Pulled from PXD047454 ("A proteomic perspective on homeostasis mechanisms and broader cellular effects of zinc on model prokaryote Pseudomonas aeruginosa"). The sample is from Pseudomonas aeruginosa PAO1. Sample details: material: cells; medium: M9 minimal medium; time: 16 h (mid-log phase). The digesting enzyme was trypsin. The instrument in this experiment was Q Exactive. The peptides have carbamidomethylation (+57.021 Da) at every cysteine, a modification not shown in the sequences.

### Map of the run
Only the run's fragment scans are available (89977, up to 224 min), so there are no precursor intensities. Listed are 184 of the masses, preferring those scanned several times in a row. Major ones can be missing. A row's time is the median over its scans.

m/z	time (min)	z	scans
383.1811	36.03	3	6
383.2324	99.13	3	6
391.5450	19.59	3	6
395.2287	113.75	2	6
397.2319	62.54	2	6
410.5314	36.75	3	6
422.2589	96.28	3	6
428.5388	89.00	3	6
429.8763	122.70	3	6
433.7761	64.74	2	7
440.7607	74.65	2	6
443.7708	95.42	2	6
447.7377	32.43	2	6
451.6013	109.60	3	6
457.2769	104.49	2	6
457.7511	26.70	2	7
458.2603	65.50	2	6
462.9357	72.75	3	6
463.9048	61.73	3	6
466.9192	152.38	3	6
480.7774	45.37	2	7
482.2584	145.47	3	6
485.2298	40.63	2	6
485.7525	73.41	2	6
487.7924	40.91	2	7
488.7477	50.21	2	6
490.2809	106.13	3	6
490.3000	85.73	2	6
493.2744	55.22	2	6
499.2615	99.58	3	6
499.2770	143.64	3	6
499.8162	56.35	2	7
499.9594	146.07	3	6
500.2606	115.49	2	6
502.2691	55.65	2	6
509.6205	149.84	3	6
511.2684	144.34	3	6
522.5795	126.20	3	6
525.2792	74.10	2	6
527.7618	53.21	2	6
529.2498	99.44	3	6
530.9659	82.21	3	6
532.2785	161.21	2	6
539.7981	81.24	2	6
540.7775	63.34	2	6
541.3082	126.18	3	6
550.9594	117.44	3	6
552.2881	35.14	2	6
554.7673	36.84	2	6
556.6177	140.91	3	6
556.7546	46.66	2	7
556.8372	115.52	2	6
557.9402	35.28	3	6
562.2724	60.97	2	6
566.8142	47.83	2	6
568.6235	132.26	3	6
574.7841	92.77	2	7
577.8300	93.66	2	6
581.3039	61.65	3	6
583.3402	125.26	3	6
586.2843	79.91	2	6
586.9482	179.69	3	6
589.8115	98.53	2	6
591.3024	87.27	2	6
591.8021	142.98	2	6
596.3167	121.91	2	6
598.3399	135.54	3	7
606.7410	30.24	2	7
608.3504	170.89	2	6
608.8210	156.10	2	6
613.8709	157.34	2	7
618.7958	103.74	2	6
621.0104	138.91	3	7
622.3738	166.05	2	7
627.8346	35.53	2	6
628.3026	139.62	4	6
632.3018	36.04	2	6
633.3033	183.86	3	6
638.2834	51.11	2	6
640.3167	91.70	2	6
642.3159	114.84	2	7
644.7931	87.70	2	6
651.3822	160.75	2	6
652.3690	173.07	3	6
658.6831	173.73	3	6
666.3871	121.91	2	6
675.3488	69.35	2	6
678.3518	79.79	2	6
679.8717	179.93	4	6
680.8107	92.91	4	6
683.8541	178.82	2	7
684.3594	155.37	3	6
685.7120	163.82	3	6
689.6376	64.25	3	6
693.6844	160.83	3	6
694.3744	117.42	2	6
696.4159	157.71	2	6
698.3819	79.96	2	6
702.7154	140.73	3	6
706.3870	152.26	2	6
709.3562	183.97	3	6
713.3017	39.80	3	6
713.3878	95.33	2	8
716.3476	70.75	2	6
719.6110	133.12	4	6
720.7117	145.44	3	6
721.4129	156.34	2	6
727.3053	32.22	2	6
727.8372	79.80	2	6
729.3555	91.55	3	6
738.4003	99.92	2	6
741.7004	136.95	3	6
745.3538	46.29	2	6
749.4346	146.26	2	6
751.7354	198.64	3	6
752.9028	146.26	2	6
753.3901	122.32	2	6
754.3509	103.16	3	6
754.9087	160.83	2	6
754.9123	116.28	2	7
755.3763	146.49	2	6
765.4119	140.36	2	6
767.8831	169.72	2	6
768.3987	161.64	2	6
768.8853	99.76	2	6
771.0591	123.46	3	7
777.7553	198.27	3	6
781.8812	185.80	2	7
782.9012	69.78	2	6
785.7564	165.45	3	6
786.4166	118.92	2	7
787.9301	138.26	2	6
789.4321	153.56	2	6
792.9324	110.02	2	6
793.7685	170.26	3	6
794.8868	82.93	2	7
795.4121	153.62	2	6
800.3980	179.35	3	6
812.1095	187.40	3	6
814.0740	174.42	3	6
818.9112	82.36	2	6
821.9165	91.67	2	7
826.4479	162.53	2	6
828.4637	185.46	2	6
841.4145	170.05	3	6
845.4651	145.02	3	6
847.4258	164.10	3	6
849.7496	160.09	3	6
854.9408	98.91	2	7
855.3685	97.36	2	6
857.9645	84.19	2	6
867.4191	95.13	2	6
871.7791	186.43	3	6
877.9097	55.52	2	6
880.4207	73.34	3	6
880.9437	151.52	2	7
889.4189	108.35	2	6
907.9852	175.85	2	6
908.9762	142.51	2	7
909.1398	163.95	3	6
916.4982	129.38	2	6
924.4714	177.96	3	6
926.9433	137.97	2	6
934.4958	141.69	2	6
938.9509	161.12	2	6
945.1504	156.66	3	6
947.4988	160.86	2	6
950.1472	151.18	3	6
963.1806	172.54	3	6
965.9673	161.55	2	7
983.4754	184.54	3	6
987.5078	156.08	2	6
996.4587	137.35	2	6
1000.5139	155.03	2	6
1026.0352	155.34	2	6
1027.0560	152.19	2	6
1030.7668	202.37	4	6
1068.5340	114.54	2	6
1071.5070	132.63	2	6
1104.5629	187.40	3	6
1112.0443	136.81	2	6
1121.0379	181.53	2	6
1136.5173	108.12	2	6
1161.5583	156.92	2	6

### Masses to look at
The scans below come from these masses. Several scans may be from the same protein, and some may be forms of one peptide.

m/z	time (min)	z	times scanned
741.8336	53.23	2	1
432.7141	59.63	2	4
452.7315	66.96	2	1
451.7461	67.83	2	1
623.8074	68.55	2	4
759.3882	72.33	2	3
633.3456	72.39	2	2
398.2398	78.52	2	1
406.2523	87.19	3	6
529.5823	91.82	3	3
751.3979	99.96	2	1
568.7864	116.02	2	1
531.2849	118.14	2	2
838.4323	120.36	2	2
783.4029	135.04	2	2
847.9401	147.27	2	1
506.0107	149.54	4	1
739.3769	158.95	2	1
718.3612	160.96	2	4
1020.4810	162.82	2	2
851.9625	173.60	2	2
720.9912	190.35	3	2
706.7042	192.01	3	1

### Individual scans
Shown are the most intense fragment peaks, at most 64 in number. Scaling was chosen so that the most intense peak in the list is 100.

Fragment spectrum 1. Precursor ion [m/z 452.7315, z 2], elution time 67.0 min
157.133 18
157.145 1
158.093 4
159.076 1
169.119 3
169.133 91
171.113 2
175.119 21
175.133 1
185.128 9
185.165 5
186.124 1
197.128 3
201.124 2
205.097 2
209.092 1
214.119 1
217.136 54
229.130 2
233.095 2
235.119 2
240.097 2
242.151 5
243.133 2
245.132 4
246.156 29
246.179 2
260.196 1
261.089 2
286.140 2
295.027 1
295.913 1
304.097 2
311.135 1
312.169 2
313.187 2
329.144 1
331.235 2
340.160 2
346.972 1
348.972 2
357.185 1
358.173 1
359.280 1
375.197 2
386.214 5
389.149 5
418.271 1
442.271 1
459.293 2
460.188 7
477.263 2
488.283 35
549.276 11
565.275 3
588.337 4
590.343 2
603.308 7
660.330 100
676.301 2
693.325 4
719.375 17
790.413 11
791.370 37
Fragment matches:
y1-17	158.09
y1	175.12
a2	217.14
y2-17	229.13
internal LE	243.13
b2	245.13
y2	246.16
internal GDL	286.14
internal MGD	304.10
y3-18	357.19
y3-17	358.17
y3	375.20
y4	488.28
y5	603.31
y6	660.33
y7	791.37
Rank 1: LMGDLEAR [99%]

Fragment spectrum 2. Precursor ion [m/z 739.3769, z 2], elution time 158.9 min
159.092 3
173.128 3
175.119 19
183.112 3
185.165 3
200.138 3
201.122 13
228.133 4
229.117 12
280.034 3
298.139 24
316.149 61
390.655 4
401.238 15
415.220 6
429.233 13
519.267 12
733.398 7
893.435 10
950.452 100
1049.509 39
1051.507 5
Fragment matches:
imm(W)	159.09
a2	173.13
y1	175.12
b2-18	183.11
b2	201.12
internal DL	229.12
b3-18	298.14
b3	316.15
a4	401.24
internal SDLV	415.22
b4	429.23
y4	519.27
y6	733.40
y7	893.44
y8	950.45
y9	1049.51
Rank 1: LSDLVGCTLSAWR [99%]

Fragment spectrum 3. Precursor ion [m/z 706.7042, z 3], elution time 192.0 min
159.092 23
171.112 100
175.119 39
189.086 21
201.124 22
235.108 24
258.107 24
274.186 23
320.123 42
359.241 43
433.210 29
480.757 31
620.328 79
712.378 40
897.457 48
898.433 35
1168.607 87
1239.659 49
Fragment matches:
b2	171.11
y1	175.12
internal GFD	320.12
y3	359.24
b4	433.21
y12^2	620.33
y6	712.38
y8	897.46
y11	1168.61
y12	1239.66
Rank 1: LGFDLGYIASALNAHTDIAR [90%]

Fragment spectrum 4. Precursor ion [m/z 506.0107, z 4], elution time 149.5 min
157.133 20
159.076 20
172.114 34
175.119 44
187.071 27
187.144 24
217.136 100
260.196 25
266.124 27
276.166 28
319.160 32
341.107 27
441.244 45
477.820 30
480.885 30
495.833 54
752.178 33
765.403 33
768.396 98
Fragment matches:
a2	159.08
b2	187.07
y3	319.16
y8^2	441.24
y7	768.40
Rank 1: ADFQHQLQTALAQHLGDK [60%]; alternatively another sequence or form [40%]

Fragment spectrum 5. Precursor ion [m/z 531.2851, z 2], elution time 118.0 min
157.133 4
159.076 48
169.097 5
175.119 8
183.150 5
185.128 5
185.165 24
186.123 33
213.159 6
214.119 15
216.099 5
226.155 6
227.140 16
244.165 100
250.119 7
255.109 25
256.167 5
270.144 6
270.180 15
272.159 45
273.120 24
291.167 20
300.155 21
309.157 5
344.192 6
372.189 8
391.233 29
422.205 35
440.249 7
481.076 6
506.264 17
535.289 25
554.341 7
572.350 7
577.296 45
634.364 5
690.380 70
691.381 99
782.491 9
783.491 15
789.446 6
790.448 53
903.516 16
Fragment matches:
internal LA-28	157.13
b2	159.08
internal LA	185.13
internal VL-28	185.17
internal NV-28	186.12
internal VL	213.16
internal NV	214.12
internal TN	216.10
y2-18	226.16
y2-17	227.14
y2	244.17
b3-18	255.11
b3	273.12
internal LAD	300.16
a4	344.19
b4	372.19
y3	391.23
y4	506.26
y5	577.30
y6	690.38
y7	789.45
Rank 1: GTNVLADFPK [99%]

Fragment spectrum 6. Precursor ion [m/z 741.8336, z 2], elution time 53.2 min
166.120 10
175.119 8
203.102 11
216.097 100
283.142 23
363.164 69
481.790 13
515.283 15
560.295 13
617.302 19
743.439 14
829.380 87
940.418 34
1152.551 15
Fragment matches:
b2	216.10
b3	363.16
y6	617.30
y8	829.38
y9-17	940.42
Rank 1: TNFYQPDGNGQNK [90%]

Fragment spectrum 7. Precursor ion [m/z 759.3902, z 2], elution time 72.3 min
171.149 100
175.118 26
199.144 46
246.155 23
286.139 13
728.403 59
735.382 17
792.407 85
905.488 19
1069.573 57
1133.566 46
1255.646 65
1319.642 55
Fragment matches:
a2	171.15
y1	175.12
b2	199.14
y2	246.16
internal VGE	286.14
y7-64	728.40
y6	735.38
y7	792.41
y8	905.49
y11-64	1069.57
y11	1133.57
y13-64	1255.65
y13	1319.64
Rank 1: VVGEGGNLGM[Oxidation]TQLAR [99%]

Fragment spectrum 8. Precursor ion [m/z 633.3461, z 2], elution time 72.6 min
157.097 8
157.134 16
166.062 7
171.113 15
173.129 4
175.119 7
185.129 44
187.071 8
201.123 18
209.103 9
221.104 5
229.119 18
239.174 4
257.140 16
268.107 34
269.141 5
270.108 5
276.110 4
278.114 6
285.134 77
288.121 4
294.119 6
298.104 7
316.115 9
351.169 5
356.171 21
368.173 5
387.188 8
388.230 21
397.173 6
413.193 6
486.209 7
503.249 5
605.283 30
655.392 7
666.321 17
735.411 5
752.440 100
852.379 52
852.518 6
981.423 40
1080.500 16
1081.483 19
Fragment matches:
y1	175.12
b2	187.07
a3	288.12
b3-18	298.10
b3	316.12
b4-18	397.17
y6	655.39
y7-17	735.41
y7	752.44
Rank 1: EGEVVPPANVVR [90%]
Looks chimeric with: LAVEGEYDAAAR, 2+, precursor 632.81. Ions: b2 185.13, y4 388.23, y6 666.32, y8 852.38, y9 981.42, y10 1080.50

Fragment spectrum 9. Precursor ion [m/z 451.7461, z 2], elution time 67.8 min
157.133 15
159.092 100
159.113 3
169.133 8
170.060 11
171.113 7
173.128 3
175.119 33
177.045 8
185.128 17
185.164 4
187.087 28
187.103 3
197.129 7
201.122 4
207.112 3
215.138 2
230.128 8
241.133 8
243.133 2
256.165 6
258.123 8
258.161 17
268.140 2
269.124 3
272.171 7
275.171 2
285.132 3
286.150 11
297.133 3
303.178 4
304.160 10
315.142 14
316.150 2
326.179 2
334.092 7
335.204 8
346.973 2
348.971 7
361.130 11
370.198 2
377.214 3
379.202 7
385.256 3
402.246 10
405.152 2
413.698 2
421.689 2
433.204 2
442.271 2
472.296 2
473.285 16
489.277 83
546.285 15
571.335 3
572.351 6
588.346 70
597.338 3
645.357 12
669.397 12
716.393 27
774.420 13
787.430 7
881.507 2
Fragment matches:
imm(W)	159.09
y1	175.12
internal AW-28	230.13
internal AW	258.12
y2-17	286.15
b3-18	297.13
y2	303.18
b3	315.14
y6-17^2	379.20
y3	402.25
y4	489.28
y5	588.35
y6	774.42
Rank 1: GAWVSVQR [99%]
Looks chimeric with: LAAVLEER, 2+, precursor 450.76. Ions: b2 185.13, b3 256.17, y2 304.16, y3 433.20, y4 546.29, y5 645.36, y6 716.39, y7 787.43

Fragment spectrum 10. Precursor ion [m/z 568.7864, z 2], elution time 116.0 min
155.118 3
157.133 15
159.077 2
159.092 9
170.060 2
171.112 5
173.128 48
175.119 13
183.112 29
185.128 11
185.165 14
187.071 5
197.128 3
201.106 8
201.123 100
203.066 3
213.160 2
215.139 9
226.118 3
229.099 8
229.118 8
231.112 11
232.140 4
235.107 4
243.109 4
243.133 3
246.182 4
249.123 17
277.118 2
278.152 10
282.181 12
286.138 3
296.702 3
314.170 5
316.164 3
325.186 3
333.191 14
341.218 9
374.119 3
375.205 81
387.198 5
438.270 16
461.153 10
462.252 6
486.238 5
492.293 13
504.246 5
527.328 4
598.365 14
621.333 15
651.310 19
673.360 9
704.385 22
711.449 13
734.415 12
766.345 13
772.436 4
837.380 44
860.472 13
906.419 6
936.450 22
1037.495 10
Fragment matches:
internal AD-28	159.08
internal VA	171.11
a2	173.13
b2-18	183.11
internal AD	187.07
internal PM-28	201.11
b2	201.12
internal PM	229.10
internal FE-28	249.12
internal FE	277.12
y2	278.15
b3-18	282.18
internal VAD	286.14
y3	375.21
y4-18	486.24
y4	504.25
y5	651.31
y6	766.35
y7	837.38
y8	936.45
y9	1037.50
Rank 1: VTVADFEPMK [99%]

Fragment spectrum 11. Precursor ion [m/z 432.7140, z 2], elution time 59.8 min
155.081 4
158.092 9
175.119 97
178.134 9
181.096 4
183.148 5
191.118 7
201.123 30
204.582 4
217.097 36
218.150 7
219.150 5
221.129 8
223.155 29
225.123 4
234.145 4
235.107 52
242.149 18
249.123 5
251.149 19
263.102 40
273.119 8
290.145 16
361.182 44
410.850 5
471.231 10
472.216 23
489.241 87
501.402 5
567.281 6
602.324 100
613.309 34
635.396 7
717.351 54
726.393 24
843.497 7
Fragment matches:
y1-17	158.09
y1	175.12
a2	235.11
internal IQ	242.15
b2	263.10
y2-17	273.12
y2	290.15
y3	361.18
y4-18	471.23
y4-17	472.22
y4	489.24
y5	602.32
y6	717.35
Rank 1: FDIQADR [99%]

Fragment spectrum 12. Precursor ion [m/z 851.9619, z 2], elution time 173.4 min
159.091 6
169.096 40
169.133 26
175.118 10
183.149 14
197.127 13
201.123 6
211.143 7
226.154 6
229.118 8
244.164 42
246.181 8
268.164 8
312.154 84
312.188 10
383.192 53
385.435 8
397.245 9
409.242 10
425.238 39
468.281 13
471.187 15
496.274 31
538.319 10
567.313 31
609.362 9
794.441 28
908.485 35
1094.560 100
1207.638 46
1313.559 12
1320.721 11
Fragment matches:
imm(W)	159.09
b2	169.10
internal PV-28	169.13
internal PV	197.13
internal DL-28	201.12
internal DL	229.12
y2	246.18
b3	268.16
internal PVD	312.15
b4	383.19
y3	409.24
internal PVDL	425.24
a5	468.28
b5	496.27
internal PVDLL	538.32
y5	567.31
b6	609.36
y8	794.44
y9	908.49
y10	1094.56
y11	1207.64
y12	1320.72
Rank 1: APVDLLWNGGIGTYVK [99%]

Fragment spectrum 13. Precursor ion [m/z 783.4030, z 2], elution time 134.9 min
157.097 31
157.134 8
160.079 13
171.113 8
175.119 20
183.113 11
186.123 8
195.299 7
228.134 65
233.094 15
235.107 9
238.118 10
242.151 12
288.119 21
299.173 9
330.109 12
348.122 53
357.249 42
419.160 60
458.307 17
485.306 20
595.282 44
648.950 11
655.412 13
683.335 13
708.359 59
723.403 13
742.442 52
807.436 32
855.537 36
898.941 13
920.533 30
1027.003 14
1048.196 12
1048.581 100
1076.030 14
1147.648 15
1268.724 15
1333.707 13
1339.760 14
Fragment matches:
internal AV	171.11
b2	233.09
internal GAL	242.15
internal TDA	288.12
b3-18	330.11
b3	348.12
b4	419.16
y5	595.28
y6	708.36
y7	807.44
y10	1048.58
y11	1147.65
y13	1333.71
Rank 1: MTDAVGALVLGNNYK [99%]
Looks chimeric with: GVAAGDQLISGIGAPIK, 2+, precursor 783.94. Ions: b2 157.10, b3 228.13, b4 299.17, y3 357.25, y5 485.31, y7 655.41, y8 742.44, y13 1268.72, y14 1339.76

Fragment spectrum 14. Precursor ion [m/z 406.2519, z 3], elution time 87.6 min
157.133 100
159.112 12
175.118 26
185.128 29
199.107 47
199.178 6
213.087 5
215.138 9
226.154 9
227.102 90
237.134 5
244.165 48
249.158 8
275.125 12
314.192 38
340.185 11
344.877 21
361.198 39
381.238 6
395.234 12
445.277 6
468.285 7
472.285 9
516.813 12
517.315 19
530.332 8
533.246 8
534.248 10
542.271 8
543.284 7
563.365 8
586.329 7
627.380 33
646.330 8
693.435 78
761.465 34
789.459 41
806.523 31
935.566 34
Fragment matches:
a2	157.13
b2	185.13
y2-18	226.15
y2	244.17
internal IPE	340.19
y9^3	344.88
y8^2	468.29
y9^2	516.81
y6	693.44
y7	806.52
y8	935.57
Rank 1: AIPELPRPVPK [99%]

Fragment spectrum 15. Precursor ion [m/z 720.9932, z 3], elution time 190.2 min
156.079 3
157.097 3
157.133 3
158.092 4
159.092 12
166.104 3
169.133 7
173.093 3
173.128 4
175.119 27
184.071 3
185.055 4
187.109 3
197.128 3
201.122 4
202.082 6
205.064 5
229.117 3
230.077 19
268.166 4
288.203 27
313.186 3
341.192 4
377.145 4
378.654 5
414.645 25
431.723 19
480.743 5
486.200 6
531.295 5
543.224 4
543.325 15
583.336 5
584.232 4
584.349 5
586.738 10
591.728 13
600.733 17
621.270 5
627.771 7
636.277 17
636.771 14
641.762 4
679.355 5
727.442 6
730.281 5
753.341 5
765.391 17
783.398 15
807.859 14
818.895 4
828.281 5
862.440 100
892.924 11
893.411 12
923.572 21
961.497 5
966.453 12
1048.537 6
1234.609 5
Fragment matches: no assignments
Rank 1: unknown

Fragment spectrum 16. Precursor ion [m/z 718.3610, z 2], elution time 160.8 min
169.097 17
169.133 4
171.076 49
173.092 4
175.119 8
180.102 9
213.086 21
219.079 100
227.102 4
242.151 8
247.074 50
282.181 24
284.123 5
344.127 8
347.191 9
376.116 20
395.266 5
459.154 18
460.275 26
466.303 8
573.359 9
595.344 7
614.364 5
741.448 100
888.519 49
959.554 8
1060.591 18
Fragment matches:
internal PA	169.10
internal TA	173.09
a2	219.08
b2	247.07
internal PAL	282.18
y3	347.19
b3	376.12
internal PALL	395.27
b4-18	459.15
y4	460.28
internal PALLA	466.30
y5	573.36
internal PALLAE	595.34
y7	741.45
y8	888.52
y9	959.55
y10	1060.59
Rank 1: DMETAFPALLAEK [99%]

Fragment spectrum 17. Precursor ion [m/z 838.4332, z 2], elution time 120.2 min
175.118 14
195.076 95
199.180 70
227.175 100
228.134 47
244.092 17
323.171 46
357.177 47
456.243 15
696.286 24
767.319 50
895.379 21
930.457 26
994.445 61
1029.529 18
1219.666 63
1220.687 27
Fragment matches:
a2	199.18
b2	227.18
internal LN	228.13
internal NE	244.09
internal LNE	357.18
internal LNEV	456.24
y6	696.29
y7	767.32
y8	895.38
y9	994.45
Rank 1: ILLNEVVQAGDM[Oxidation]TEK [90%]

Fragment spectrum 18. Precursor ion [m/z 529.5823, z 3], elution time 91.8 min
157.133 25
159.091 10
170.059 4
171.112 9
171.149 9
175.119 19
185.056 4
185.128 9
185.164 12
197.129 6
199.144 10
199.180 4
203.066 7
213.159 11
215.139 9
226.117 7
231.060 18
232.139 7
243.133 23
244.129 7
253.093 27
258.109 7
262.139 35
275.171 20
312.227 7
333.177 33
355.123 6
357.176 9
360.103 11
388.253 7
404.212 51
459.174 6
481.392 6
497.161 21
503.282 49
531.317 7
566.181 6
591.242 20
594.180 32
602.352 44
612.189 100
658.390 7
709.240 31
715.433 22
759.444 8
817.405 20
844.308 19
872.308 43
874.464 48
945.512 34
Fragment matches:
internal VA	171.11
internal VV-28	171.15
internal LV-28	185.16
internal VV	199.14
internal DD-28	203.07
internal LV	213.16
internal DD	231.06
y2-18	244.13
b2	253.09
internal AAD	258.11
y2	262.14
internal LVV	312.23
y3	333.18
b6^2	355.12
internal VAAD	357.18
internal DED	360.10
y4	404.21
b4	497.16
y5	503.28
b5-18	594.18
y6	602.35
b5	612.19
b6	709.24
y7	715.43
a7	844.31
b7	872.31
Rank 1: HDEDDPYLVVAADK [99%]

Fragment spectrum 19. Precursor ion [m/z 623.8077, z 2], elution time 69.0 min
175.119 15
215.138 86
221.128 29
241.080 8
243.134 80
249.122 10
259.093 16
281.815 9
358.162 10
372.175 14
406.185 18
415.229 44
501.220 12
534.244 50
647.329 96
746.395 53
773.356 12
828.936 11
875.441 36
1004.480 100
Fragment matches:
y1	175.12
a2	215.14
internal EE-18	241.08
b2	243.13
internal EE	259.09
internal EEV	358.16
b3	372.18
y3	406.19
b4	501.22
y4	534.24
y5	647.33
y6	746.40
y7	875.44
y8	1004.48
Rank 1: LEEEVIQACR [99%]

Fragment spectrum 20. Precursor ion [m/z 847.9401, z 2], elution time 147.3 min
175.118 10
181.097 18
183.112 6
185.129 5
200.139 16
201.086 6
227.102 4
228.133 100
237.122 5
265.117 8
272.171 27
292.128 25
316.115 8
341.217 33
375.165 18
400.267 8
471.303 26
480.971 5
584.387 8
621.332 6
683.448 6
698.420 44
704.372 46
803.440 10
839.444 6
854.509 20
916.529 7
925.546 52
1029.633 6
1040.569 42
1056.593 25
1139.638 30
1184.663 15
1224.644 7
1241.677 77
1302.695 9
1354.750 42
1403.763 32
Fragment matches:
y1	175.12
b2	292.13
b3-18	375.17
y6	698.42
y8	854.51
y9	925.55
y10	1040.57
y11	1139.64
y12	1302.70
y13	1403.76
Rank 1: YQTYVDAGVPELLAR [99%]
Looks chimeric with: LNILGQMNQVIAKPR, 2+, precursor 847.99. Ions: b2 228.13, y2 272.17, b3 341.22, y3 400.27, y4 471.30, y5 584.39, y9 1056.59, y11 1241.68, y12 1354.75

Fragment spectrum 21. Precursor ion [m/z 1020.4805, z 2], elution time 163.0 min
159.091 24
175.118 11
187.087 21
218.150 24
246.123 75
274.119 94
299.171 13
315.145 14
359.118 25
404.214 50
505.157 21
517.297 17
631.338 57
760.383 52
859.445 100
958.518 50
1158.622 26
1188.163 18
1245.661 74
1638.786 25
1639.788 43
Fragment matches:
imm(W)	159.09
y2	218.15
a2	246.12
b2	274.12
internal WQ	315.15
internal QDD	359.12
y4	404.21
y5	517.30
y6	631.34
y7	760.38
y8	859.45
y9	958.52
y11	1158.62
y12	1245.66
y15	1638.79
y15+i	1639.79
Rank 1: SWQDDYSSLVVENLGEAK [99%]

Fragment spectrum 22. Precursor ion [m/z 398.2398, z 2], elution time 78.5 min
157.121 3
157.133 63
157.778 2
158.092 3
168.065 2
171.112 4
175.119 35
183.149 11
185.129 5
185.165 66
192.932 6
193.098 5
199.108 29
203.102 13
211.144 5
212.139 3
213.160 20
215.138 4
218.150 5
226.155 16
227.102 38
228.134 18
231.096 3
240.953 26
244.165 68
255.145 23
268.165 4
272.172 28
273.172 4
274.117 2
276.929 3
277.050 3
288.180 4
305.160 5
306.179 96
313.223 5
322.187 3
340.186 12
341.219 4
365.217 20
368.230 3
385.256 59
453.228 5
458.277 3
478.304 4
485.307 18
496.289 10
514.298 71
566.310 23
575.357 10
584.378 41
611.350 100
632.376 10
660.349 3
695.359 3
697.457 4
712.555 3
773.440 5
Fragment matches:
a2	157.13
y1-17	158.09
y1	175.12
internal IP-28	183.15
b2	185.13
internal PE-28	199.11
internal IP	211.14
internal PE	227.10
y2-17	255.15
y2	272.17
y5^2	306.18
internal IPE	340.19
y3-17	368.23
y3	385.26
y4-18	496.29
y4	514.30
y5	611.35
Rank 1: AIPEIPR [50%]; alternatively AIPELPR [50%]
The I/L forms fit the peaks equally well.

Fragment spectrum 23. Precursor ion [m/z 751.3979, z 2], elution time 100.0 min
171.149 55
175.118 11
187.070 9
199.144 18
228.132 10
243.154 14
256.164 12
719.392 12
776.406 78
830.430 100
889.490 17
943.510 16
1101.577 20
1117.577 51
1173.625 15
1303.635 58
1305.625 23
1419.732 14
Against scan 7, this peptide measures about 15.98 Da lighter. Shared peaks include scan 7's b2 and y1. Shifted by that mass: scan 7's y6 to 719.39, y7 to 776.41, y8 to 889.49, y11 to 1117.58, y13 to 1303.64.
Fragment matches:
a2	171.15
y1	175.12
internal GE	187.07
b2	199.14
internal NL	228.13
b3	256.16
y6	719.39
y7	776.41
y8	889.49
y11	1117.58
y13	1303.64
Rank 1: VVGEGGNLGMTQLAR [90%]

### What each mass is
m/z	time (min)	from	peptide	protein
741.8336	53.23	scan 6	TNFYQPDGNGQNK	gdhB
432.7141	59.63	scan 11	FDIQADR	gdhB
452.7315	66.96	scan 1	LMGDLEAR	gdhB
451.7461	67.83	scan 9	GAWVSVQR	gdhB
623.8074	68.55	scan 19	LEEEVIQACR	gdhB
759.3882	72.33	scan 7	VVGEGGNLGM[Oxidation]TQLAR	gdhB
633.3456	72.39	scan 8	EGEVVPPANVVR	gdhB
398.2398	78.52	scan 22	AIPEIPR (I or L uncertain)	gdhB (or a close relative)
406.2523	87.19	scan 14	AIPELPRPVPK	gdhB
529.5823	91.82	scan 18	HDEDDPYLVVAADK	gdhB
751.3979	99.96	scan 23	VVGEGGNLGMTQLAR	gdhB
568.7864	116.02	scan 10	VTVADFEPMK	gdhB
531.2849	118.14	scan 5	GTNVLADFPK	gdhB
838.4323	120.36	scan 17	ILLNEVVQAGDM[Oxidation]TEK	gdhB
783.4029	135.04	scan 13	MTDAVGALVLGNNYK	gdhB
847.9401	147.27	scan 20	YQTYVDAGVPELLAR	gdhB
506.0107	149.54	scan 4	ADFQHQLQTALAQHLGDK (uncertain)	gdhB, if the peptide is right
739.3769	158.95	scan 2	LSDLVGCTLSAWR	gdhB
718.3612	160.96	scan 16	DMETAFPALLAEK	gdhB
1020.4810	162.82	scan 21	SWQDDYSSLVVENLGEAK	gdhB
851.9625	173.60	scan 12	APVDLLWNGGIGTYVK	gdhB
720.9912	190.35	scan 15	unknown	-
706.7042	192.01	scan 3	LGFDLGYIASALNAHTDIAR	gdhB

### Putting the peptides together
- Scans 1, 2, 3, 5, 6, 7, 8, 9, 10, 11, 12, 13, 14, 16, 17, 18, 19, 20, 21, 22 and 23: 20 peptides of NAD-specific glutamate dehydrogenase (gdhB, Q9HZE0). These scans cover residues 53-65, 187-196, 484-521, 680-699, 760-772, 783-793, 892-917, 960-967, 1073-1079, 1092-1107, 1135-1149, 1181-1195, 1204-1218, 1240-1247, 1307-1319 and 1459-1473 of its 1620 residues. 1 of the peptides could also come from a close relative. Scan 4 may belong here too.